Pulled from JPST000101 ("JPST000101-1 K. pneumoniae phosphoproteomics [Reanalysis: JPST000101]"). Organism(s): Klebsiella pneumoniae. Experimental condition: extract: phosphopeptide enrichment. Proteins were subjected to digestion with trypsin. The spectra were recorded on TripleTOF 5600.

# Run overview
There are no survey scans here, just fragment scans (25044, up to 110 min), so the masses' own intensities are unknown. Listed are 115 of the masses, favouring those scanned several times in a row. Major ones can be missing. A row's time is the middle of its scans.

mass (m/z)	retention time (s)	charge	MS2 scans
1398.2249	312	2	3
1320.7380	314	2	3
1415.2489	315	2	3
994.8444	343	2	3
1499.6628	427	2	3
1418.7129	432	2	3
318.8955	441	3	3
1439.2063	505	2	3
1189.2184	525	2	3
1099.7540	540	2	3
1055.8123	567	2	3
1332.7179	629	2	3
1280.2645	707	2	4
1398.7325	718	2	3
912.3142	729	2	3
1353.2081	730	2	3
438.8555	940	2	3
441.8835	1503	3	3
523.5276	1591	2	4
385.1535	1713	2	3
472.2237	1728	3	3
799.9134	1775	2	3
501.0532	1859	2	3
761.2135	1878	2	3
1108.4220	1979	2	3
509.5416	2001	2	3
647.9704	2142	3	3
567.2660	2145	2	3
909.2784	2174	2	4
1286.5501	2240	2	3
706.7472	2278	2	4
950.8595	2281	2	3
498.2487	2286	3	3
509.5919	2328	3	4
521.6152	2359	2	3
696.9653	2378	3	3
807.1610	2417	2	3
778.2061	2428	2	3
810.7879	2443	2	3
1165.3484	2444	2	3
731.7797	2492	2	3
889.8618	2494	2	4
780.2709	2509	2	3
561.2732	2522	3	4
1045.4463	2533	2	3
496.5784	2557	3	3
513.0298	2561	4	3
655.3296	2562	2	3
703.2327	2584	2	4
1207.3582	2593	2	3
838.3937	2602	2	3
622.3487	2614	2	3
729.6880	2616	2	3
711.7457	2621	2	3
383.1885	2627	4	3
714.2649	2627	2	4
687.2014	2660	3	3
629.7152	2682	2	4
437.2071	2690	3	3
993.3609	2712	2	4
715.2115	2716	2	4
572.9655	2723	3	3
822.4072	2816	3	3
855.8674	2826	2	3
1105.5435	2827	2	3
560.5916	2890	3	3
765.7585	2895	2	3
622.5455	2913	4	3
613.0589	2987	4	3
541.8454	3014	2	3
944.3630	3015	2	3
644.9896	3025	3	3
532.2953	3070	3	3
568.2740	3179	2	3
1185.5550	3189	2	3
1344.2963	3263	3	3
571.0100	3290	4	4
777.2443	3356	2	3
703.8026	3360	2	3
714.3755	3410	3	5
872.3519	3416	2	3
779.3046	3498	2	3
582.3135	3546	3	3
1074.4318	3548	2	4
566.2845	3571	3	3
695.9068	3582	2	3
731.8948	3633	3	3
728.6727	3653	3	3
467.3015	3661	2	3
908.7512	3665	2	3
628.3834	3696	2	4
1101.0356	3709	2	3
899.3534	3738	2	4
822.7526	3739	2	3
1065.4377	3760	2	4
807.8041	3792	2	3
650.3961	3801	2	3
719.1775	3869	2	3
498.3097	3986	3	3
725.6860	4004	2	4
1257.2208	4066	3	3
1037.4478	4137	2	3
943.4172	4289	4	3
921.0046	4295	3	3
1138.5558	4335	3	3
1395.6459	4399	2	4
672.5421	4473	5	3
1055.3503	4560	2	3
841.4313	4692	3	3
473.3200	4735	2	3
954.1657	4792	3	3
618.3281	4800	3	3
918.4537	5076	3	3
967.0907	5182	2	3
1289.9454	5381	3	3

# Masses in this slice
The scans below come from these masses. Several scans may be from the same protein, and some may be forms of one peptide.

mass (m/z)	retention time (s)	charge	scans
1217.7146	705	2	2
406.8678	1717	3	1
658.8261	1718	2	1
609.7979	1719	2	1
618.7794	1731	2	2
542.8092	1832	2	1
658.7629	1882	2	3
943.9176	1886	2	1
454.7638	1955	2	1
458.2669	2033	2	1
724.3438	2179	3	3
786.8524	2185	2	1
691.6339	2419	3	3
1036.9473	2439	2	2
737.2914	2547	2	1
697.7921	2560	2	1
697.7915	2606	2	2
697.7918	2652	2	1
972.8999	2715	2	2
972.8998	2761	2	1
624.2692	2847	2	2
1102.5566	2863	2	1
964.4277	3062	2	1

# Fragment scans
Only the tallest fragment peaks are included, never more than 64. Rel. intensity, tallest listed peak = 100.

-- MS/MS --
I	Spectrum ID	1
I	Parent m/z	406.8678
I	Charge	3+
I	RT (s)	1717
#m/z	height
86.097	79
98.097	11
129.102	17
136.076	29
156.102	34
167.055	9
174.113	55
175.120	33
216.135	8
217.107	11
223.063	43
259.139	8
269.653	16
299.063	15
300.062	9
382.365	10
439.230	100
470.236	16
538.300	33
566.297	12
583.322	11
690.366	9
Fragment annotation:
- y1, 175.120
- y3, 439.230
- y4, 538.300
- y4(2+), 269.653
- b2, 216.135
- y2-NH3, 259.139
- b5-H3PO4, 470.236
- b6-H3PO4, 583.322
- imm(L/I), 86.097
- imm(Y), 136.076
Match: SKAS[+79.9663]NLVYTR (0.90); alternatively S[+79.9663]KASNLVYTR (0.10)
Too few site-determining ions to place the modification firmly.
Source protein: DNA protection during starvation protein (dps, A6T6Q6)

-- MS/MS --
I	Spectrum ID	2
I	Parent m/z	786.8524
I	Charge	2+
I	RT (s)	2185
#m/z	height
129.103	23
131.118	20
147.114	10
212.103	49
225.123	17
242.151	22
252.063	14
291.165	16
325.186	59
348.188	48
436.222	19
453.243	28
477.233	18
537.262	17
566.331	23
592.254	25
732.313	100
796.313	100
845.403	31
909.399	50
Fragment annotation:
- y1, 147.114
- y3, 291.165
- y4, 348.188
- y5, 477.233
- y6, 592.254
- y8, 796.313
- y9, 909.399
- b2, 242.151
- y1-H2O, 129.103
- y8-CH4SO, 732.313
- y9-CH4SO, 845.403
- b2-NH3, 225.123
- b3-H3PO4, 325.186
- b4-H3PO4, 453.243
- b5-H3PO4, 566.331
Match: IQT[+79.9663]QLIGM[+15.9949]DEGSGK (0.99)
Source protein: PTS lactose transporter subunit IIA (chbA_2, A0A060VD99)

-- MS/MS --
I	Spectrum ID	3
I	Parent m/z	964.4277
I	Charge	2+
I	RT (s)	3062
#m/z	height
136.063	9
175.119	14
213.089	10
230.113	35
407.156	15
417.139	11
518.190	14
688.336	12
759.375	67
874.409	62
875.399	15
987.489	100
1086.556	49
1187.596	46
Fragment annotation:
- y1, 175.119
- y5, 688.336
- y6, 759.375
- y8, 987.489
- PD internal, 213.089
Match: LPDGY[+79.9663]VSEDLAWTPER (0.70); alternatively LPDGYVS[+79.9663]EDLAWTPER (0.20)
Too few site-determining ions to place the modification firmly.
Source protein: Putative replication protein (dnaC_2, A0A378CB52)

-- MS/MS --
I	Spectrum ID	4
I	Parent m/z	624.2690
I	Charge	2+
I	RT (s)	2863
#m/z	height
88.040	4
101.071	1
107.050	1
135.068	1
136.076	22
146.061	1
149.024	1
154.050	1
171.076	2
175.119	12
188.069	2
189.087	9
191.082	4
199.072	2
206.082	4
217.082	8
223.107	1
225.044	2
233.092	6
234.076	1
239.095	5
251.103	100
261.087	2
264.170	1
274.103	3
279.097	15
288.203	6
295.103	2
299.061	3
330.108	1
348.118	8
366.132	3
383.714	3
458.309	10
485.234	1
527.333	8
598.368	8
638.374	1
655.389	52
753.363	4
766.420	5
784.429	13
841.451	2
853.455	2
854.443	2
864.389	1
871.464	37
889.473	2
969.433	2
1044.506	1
Fragment annotation:
- y1, 175.119
- y2, 288.203
- y4, 458.309
- y7, 753.363
- y9, 969.433
- b2, 279.097
- b3, 366.132
- y5-H3PO4, 527.333
- y5-H3PO4(2+), 264.170
- y6-H3PO4, 598.368
- y7-H3PO4, 655.389
- y8-H3PO4, 784.429
- y8-H2O, 864.389
- y9-H3PO4, 871.464
- b2-H2O, 261.087
- b3-H2O, 348.118
- a1, 88.040
- a2, 251.103
- SE-CO internal, 189.087
- SE-H2O internal, 199.072
- SE internal, 217.082
- SEG internal, 274.103
- imm(Y), 136.076
Match: DYSEGAS[+79.9663]GLLR (0.99)
Source protein: Z-ring associated protein G (FZ928_23910, A0A5C2LNC0)

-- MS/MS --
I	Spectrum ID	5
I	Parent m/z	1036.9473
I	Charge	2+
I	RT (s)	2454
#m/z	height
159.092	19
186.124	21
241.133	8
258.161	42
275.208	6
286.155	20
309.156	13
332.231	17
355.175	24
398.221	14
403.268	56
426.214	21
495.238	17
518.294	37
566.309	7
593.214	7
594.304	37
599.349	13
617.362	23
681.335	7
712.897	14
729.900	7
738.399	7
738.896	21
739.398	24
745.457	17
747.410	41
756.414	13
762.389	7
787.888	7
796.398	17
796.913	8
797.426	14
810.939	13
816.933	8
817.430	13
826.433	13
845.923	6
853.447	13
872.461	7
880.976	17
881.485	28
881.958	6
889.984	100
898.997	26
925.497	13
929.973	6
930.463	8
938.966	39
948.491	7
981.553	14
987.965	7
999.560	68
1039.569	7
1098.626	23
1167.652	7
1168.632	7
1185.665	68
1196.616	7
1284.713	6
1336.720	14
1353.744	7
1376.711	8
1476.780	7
Fragment annotation:
- y2, 275.208
- y3, 332.231
- y4, 403.268
- y5, 518.294
- y6, 617.362
- y7, 745.457
- y11, 1196.616
- b2, 286.155
- y6-H2O, 599.349
- y10-H3PO4, 999.560
- y11-H3PO4, 1098.626
- y12-H3PO4, 1185.665
- b3-H3PO4, 355.175
- b4-H3PO4, 426.214
- b5-H3PO4, 593.214
- a2, 258.161
- p-H3PO4(2+), 987.965
- GK internal, 186.124
- imm(W), 159.092
Match: WVS[+79.9663]AS[+79.9663]VSVGS[+79.9663]QKVDAGKK (0.95)
Source protein: TerY1 (H6U1V7)

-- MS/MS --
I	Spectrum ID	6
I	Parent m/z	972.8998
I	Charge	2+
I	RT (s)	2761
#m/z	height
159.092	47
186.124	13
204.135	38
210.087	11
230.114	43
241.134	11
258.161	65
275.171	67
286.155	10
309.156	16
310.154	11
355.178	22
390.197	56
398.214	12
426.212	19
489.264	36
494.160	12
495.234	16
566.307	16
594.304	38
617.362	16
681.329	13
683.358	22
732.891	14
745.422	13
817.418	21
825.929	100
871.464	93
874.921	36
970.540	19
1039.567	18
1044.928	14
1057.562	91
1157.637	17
Against scan 5, the neutral mass is about 128.09 Da lighter. The peaks in common include scan 5's b2. Moved by the same mass: that scan's y3 to 204.135 (y2 here), y4 to 275.171 (y3 here), y5 to 390.197 (y4 here), y6 to 489.264 (y5 here), y7 to 617.362 (y6 here).
Fragment annotation:
- y2, 204.135
- y3, 275.171
- y4, 390.197
- y5, 489.264
- y6, 617.362
- y7, 745.422
- b2, 286.155
- y2-H2O, 186.124
- y9-H3PO4, 871.464
- y10-H3PO4, 970.540
- y11-H3PO4, 1057.562
- b3-H3PO4, 355.178
- b4-H3PO4, 426.212
- a2, 258.161
- imm(W), 159.092
Match: WVS[+79.9663]AS[+79.9663]VSVGS[+79.9663]QKVDAGK (0.95)
Source protein: TerY1 (H6U1V7)

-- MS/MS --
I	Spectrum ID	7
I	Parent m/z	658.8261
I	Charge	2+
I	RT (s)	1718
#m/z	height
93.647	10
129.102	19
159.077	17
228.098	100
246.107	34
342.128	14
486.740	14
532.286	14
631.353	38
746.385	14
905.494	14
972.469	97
Fragment annotation:
- y5, 532.286
- y6, 631.353
- y7, 746.385
- y9, 972.469
- y9(2+), 486.740
- b2, 159.077
- b3, 246.107
- b3-H2O, 228.098
- PED internal, 342.128
Match: TGSVPEDVSAQAR (0.99)
Source protein: 2-iminobutanoate/2-iminopropanoate deaminase (yjgF, A6THH2)

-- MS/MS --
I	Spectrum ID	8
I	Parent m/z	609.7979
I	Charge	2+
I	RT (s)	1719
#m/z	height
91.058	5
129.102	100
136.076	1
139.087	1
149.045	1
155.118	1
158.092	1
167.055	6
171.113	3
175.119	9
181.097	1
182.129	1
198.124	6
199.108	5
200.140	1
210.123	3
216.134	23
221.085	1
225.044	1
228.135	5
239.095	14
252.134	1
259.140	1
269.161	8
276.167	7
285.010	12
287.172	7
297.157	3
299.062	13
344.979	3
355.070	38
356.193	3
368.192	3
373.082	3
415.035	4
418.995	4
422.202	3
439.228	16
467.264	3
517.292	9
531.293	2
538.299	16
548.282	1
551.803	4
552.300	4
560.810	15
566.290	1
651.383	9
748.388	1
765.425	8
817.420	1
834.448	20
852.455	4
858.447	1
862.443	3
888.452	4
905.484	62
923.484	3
The same neutral mass as scan 1, at another charge and at about the same time. The peaks in common include scan 1's b2, y1, y3 and y4.
Fragment annotation:
- y1, 175.119
- y2, 276.167
- y3, 439.228
- y4, 538.299
- y5, 651.383
- y6, 765.425
- b2, 216.134
- b3, 287.172
- y1-NH3, 158.092
- y2-NH3, 259.140
- y3-NH3, 422.202
- y7-H3PO4, 834.448
- y8-H3PO4, 905.484
- y9-H3PO4(2+), 517.292
- b2-H2O, 198.124
- b2-NH3, 199.108
- b3-H2O, 269.161
- b4-H3PO4, 356.193
- p-H3PO4(2+), 560.810
- KA internal, 200.140
- NL internal, 228.135
- imm(Y), 136.076
Match: SKAS[+79.9663]NLVYTR (0.99)
Source protein: DNA protection during starvation protein (dps, A6T6Q6)

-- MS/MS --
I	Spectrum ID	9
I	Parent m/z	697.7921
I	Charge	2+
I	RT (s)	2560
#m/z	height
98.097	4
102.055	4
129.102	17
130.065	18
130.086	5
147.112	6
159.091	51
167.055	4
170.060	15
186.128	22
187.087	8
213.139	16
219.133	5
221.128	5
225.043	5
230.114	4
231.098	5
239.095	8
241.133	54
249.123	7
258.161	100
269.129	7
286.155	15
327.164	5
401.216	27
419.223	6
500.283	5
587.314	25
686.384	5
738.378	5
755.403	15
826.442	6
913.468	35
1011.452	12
Fragment annotation:
- y1, 147.112
- b2, 286.155
- y1-H2O, 129.102
- y1-NH3, 130.086
- y4-H3PO4, 401.216
- y5-H3PO4, 500.283
- y6-H3PO4, 587.314
- y7-H3PO4, 686.384
- y10-H3PO4, 1011.452
- a2, 258.161
- imm(W), 159.091
Match: WVS[+79.9663]ASVSVGS[+79.9663]QK (0.40); alternatively WVS[+79.9663]ASVS[+79.9663]VGSQK (0.30); alternatively WVSAS[+79.9663]VSVGS[+79.9663]QK (0.15); alternatively WVSAS[+79.9663]VS[+79.9663]VGSQK (0.10)
Too few site-determining ions to place the modification firmly.
Source protein: TerY1 (H6U1V7)

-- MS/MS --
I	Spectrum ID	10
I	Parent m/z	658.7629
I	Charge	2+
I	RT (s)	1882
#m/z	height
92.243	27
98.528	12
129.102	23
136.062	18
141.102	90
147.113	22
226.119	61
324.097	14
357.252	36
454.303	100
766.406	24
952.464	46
Fragment annotation:
- y1, 147.113
- y3, 357.252
- y4, 454.303
- b3, 324.097
- y1-H2O, 129.102
- y7-H3PO4, 766.406
- y9-H3PO4, 952.464
- b3-H3PO4, 226.119
Match: S[+79.9663]VGEDS[+79.9663]QPPLK (0.99)
Source protein: TerY3 (H6U1V5)

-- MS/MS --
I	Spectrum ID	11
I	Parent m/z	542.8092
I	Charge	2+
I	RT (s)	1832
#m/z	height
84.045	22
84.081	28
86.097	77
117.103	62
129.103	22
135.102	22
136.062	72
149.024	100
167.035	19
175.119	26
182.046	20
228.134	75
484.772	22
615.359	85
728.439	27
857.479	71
Fragment annotation:
- y1, 175.119
- y5, 615.359
- y6, 728.439
- y7, 857.479
- b2, 228.134
- imm(E-H2O), 84.045
- imm(L/I), 86.097
Match: VQEIAQQIR (0.99)
Source protein: Quinone reductase (azr, A0ABD7NU11)

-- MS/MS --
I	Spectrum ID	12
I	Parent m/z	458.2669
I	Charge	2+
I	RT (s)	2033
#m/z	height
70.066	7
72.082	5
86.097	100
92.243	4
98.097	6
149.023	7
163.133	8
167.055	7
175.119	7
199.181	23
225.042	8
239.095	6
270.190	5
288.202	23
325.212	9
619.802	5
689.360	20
Fragment annotation:
- y1, 175.119
- y2, 288.202
- y6, 689.360
- a2, 199.181
- imm(L/I), 86.097
Match: LITANDIR (0.70); alternatively other (0.30)
Source protein: Ethanolamine utilization protein EutQ (eutQ, A0A332HSQ8), if the peptide is right

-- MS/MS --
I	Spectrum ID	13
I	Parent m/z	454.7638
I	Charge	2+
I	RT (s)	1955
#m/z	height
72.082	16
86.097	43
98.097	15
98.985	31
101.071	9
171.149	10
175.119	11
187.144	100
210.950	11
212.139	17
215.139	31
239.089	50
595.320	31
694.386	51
Fragment annotation:
- y1, 175.119
- y5, 595.320
- y6, 694.386
- b2, 215.139
- a2, 187.144
- imm(V), 72.082
- imm(L/I), 86.097
Match: TIVVYGTR (0.75); alternatively other (0.25)
Source protein: Catabolite activator protein (crp, A0A377WT40), if the peptide is right

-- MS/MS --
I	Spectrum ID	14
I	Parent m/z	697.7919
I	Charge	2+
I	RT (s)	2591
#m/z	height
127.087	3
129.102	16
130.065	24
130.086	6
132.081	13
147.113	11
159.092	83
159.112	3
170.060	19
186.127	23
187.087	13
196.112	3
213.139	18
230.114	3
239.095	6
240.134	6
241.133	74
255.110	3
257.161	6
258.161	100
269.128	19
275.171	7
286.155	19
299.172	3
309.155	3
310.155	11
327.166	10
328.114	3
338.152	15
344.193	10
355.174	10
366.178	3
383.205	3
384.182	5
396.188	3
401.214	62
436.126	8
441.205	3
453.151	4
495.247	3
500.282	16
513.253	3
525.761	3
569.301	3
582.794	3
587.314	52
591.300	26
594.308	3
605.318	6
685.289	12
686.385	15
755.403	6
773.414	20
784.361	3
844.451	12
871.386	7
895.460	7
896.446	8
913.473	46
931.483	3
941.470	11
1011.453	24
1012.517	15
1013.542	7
Fragment annotation:
- y1, 147.113
- y2, 275.171
- y6, 685.289
- y7, 784.361
- y8, 871.386
- b2, 286.155
- b3, 453.151
- y1-H2O, 129.102
- y1-NH3, 130.086
- y2-H2O, 257.161
- y3-H3PO4, 344.193
- y4-H3PO4, 401.214
- y5-H3PO4, 500.282
- y6-H3PO4, 587.314
- y7-H3PO4, 686.385
- y8-H3PO4, 773.414
- y9-H3PO4, 844.451
- y10-H3PO4, 1011.453
- b3-H3PO4, 355.174
- a2, 258.161
- imm(W), 159.092
Match: WVS[+79.9663]ASVSVGS[+79.9663]QK (0.99)
Source protein: TerY1 (H6U1V7)

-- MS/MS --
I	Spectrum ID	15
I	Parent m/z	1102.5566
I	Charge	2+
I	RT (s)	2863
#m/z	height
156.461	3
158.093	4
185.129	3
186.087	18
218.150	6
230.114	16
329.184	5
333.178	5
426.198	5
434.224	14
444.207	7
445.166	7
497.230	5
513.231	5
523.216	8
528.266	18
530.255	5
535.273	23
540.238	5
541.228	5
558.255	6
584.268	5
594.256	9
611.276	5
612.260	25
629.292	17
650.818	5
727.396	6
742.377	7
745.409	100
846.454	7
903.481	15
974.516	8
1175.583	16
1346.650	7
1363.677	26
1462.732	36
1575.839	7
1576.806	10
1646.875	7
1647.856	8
Fragment annotation:
- y2, 218.150
- y3, 333.178
- y4, 434.224
- y5, 535.273
- y7, 745.409
- y8, 846.454
- y9, 903.481
- y10, 974.516
- y12, 1175.583
- y14, 1363.677
- y15, 1462.732
- y16, 1575.839
- y17, 1646.875
- b2, 186.087
- b5, 445.166
- b6, 558.255
- b7, 629.292
- b8, 742.377
- y7-H2O, 727.396
- y14-NH3, 1346.650
- b6-H2O, 540.238
- b6-NH3, 541.228
- b7-H2O, 611.276
- b7-NH3, 612.260
- a2, 158.093
- a6, 530.255
- LA internal, 185.129
- AGT internal, 230.114
- GSLA internal, 329.184
- PLTTD internal, 528.266
Match: NADGSLAIVSTSNAGTPLTTDAK (0.99)
Source protein: Superoxide dismutase (sodB, A0A331XQB6)

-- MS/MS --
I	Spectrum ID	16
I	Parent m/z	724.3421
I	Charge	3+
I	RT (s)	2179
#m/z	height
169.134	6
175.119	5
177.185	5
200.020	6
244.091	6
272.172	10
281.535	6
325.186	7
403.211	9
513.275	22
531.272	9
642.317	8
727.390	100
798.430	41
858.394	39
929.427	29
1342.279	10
Fragment annotation:
- y1, 175.119
- y2, 272.172
- y3, 403.211
- y4, 531.272
- y6, 727.390
- y7, 798.430
- b4, 513.275
- b5, 642.317
- b7, 858.394
- b8, 929.427
- DQ internal, 244.091
- PVQ internal, 325.186
Match: NRLEESEASNDQAPVQMPR (0.99)
Source protein: Z-ring associated protein G (FZ928_23910, A0A5C2LNC0)

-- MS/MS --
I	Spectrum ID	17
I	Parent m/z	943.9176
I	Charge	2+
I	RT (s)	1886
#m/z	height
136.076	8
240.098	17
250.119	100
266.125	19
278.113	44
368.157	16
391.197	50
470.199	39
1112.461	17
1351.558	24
Fragment annotation:
- y4, 470.199
- y11, 1112.461
- b2, 278.113
- b3, 391.197
- y13-NH3, 1351.558
- a2, 250.119
- QH internal, 266.125
- imm(Y), 136.076
Match: NYLQQQAGEGAEQHQDA (0.90)
Source protein: Protein-export protein SecB (secB, A6TFK4)

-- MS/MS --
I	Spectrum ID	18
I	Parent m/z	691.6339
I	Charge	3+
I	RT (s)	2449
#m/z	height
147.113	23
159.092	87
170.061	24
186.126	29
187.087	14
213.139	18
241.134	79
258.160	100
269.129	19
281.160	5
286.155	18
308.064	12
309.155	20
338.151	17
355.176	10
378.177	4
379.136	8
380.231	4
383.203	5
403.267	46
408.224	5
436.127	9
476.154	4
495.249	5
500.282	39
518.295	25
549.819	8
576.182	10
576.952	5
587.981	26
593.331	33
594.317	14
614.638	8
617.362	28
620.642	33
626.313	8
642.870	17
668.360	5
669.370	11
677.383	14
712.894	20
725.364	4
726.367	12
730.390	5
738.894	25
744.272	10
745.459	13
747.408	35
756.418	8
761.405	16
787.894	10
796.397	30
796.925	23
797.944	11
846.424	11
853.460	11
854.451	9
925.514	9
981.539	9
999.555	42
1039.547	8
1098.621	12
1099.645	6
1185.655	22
Same neutral mass as scan 5, at another charge and at about the same time. Recurring here: scan 5's b2, y4, y5, y6 and y7.
Fragment annotation:
- y1, 147.113
- y4, 403.267
- y5, 518.295
- y6, 617.362
- y7, 745.459
- b2, 286.155
- y5-H2O, 500.282
- y10-H3PO4, 999.555
- y11-H3PO4, 1098.621
- y11-H3PO4(2+), 549.819
- y12-H3PO4, 1185.655
- y12-H3PO4(2+), 593.331
- y13-H3PO4(2+), 642.870
- y14-H3PO4(2+), 726.367
- b3-H3PO4, 355.176
- a2, 258.160
- imm(W), 159.092
Match: WVS[+79.9663]AS[+79.9663]VSVGS[+79.9663]QKVDAGKK (0.98)
Source protein: TerY1 (H6U1V7)

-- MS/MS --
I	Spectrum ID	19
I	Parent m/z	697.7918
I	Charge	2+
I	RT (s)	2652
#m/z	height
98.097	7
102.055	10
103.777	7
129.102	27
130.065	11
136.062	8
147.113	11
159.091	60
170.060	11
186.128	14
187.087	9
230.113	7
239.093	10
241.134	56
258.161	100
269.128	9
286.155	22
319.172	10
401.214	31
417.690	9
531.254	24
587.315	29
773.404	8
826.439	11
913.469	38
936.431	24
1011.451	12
Fragment annotation:
- y1, 147.113
- b2, 286.155
- y1-H2O, 129.102
- y4-H3PO4, 401.214
- y6-H3PO4, 587.315
- y8-H3PO4, 773.404
- y10-H3PO4, 1011.451
- a2, 258.161
- imm(W), 159.091
Match: WVS[+79.9663]ASVSVGS[+79.9663]QK (0.65); alternatively WVS[+79.9663]ASVS[+79.9663]VGSQK (0.15); alternatively WVSAS[+79.9663]VSVGS[+79.9663]QK (0.10); alternatively other (0.10)
Too few site-determining ions to place the modification firmly.
Source protein: TerY1 (H6U1V7)

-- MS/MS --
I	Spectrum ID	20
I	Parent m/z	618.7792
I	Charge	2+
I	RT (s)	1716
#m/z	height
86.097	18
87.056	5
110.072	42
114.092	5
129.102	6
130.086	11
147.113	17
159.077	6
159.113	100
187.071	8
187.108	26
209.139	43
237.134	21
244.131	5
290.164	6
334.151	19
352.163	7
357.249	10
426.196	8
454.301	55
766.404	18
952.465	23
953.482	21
Relative to scan 10, the neutral mass is about 79.97 Da lighter. The peaks in common include scan 10's y1, y3 and y4. Moved by the same mass: that scan's b3 to 244.131.
Fragment annotation:
- y1, 147.113
- y3, 357.249
- y4, 454.301
- b2, 187.108
- b3, 244.131
- y1-H2O, 129.102
- y1-NH3, 130.086
- y7-H3PO4, 766.404
- y9-H3PO4, 952.465
- a2, 159.113
- GE-CO internal, 159.077
- GE internal, 187.071
- imm(L/I), 86.097
Match: SVGEDS[+79.9663]QPPLK (0.99)
Source protein: TerY3 (H6U1V5)

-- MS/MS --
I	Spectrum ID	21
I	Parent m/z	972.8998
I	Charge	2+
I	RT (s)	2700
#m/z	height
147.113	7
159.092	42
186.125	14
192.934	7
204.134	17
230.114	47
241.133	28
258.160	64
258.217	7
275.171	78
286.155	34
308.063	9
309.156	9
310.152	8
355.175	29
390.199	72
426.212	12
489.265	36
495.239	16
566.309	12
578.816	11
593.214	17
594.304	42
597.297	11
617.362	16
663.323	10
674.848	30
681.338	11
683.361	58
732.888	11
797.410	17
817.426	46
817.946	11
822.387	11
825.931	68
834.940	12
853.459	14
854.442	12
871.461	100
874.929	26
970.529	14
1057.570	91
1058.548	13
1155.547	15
The same precursor as scan 6. Shared peaks include scan 6's b2, y2, y3, y4, y5 and y6.
Fragment annotation:
- y1, 147.113
- y2, 204.134
- y3, 275.171
- y4, 390.199
- y5, 489.265
- y6, 617.362
- y11, 1155.547
- b2, 286.155
- y2-H2O, 186.125
- y9-H3PO4, 871.461
- y10-H3PO4, 970.529
- y11-H3PO4, 1057.570
- y12-H3PO4(2+), 578.816
- b3-H3PO4, 355.175
- b4-H3PO4, 426.212
- b5-H3PO4, 593.214
- a2, 258.160
- imm(W), 159.092
Match: WVS[+79.9663]AS[+79.9663]VSVGS[+79.9663]QKVDAGK (0.99)
Source protein: TerY1 (H6U1V7)

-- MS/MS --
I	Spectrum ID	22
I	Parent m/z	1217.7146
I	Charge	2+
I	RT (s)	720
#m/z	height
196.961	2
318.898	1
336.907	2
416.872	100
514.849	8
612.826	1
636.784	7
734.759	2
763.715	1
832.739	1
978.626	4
Fragment annotation: none
Match: not identified

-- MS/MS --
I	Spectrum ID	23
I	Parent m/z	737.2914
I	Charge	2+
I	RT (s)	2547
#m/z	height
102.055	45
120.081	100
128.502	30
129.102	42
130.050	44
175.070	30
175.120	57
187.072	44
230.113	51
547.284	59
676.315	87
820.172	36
Fragment annotation:
- y1, 175.120
- y5, 547.284
- y6, 676.315
- b2, 187.072
- imm(E), 102.055
Match: DASES[+79.9663]DIEGSLDR (0.80); alternatively DAS[+79.9663]ESDIEGSLDR (0.10)
Too few site-determining ions to place the modification firmly.
Source protein: Succinate dehydrogenase flavoprotein subunit (sdhA, A0A377XNM9)

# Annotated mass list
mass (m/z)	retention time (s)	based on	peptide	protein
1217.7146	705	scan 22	not assigned	-
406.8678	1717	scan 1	SKAS[+79.9663]NLVYTR (site uncertain)	dps
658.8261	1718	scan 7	TGSVPEDVSAQAR	yjgF
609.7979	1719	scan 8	SKAS[+79.9663]NLVYTR	dps
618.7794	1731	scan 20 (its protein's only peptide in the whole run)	SVGEDS[+79.9663]QPPLK	TerY3 (H6U1V5) (rests on one peptide)
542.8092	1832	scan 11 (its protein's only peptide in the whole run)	VQEIAQQIR	azr (rests on one peptide)
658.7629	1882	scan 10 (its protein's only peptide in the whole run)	S[+79.9663]VGEDS[+79.9663]QPPLK	TerY3 (H6U1V5) (rests on one peptide)
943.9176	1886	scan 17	NYLQQQAGEGAEQHQDA	secB
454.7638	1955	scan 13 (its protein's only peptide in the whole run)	TIVVYGTR (uncertain)	crp, if the peptide is right (rests on one peptide)
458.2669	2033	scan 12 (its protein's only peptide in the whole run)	LITANDIR (uncertain)	eutQ, if the peptide is right (rests on one peptide)
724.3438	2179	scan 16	NRLEESEASNDQAPVQMPR	Z-ring associated protein G (A0A5C2LNC0)
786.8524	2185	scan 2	IQT[+79.9663]QLIGM[+15.9949]DEGSGK	PTS lactose transporter subunit IIA (A0A060VD99)
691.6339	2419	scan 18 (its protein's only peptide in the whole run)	WVS[+79.9663]AS[+79.9663]VSVGS[+79.9663]QKVDAGKK	TerY1 (H6U1V7) (rests on one peptide)
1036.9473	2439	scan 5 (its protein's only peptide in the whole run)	WVS[+79.9663]AS[+79.9663]VSVGS[+79.9663]QKVDAGKK	TerY1 (H6U1V7) (rests on one peptide)
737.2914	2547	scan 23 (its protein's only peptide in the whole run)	DASES[+79.9663]DIEGSLDR (site uncertain)	sdhA (rests on one peptide)
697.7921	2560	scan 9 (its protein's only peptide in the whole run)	WVS[+79.9663]ASVSVGS[+79.9663]QK (site uncertain)	TerY1 (H6U1V7) (rests on one peptide)
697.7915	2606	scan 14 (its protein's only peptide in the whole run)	WVS[+79.9663]ASVSVGS[+79.9663]QK	TerY1 (H6U1V7) (rests on one peptide)
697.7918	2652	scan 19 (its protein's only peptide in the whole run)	WVS[+79.9663]ASVSVGS[+79.9663]QK (site uncertain)	TerY1 (H6U1V7) (rests on one peptide)
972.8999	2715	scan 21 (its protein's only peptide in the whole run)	WVS[+79.9663]AS[+79.9663]VSVGS[+79.9663]QKVDAGK	TerY1 (H6U1V7) (rests on one peptide)
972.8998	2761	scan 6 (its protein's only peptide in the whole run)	WVS[+79.9663]AS[+79.9663]VSVGS[+79.9663]QKVDAGK	TerY1 (H6U1V7) (rests on one peptide)
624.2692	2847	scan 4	DYSEGAS[+79.9663]GLLR	Z-ring associated protein G (A0A5C2LNC0)
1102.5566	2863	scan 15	NADGSLAIVSTSNAGTPLTTDAK	sodB
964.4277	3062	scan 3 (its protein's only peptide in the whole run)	LPDGY[+79.9663]VSEDLAWTPER (site uncertain)	Putative replication protein (A0A378CB52) (rests on one peptide)

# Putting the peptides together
- Scans 4 and 16: 2 peptides of Z-ring associated protein G (FZ928_23910, A0A5C2LNC0). These scans cover residues 97-126 of its 132 residues.
- Scans 5, 6, 9, 14, 18, 19 and 21: 3 peptides of TerY1 (H6U1V7). These scans cover residues 176-193 of its 212 residues.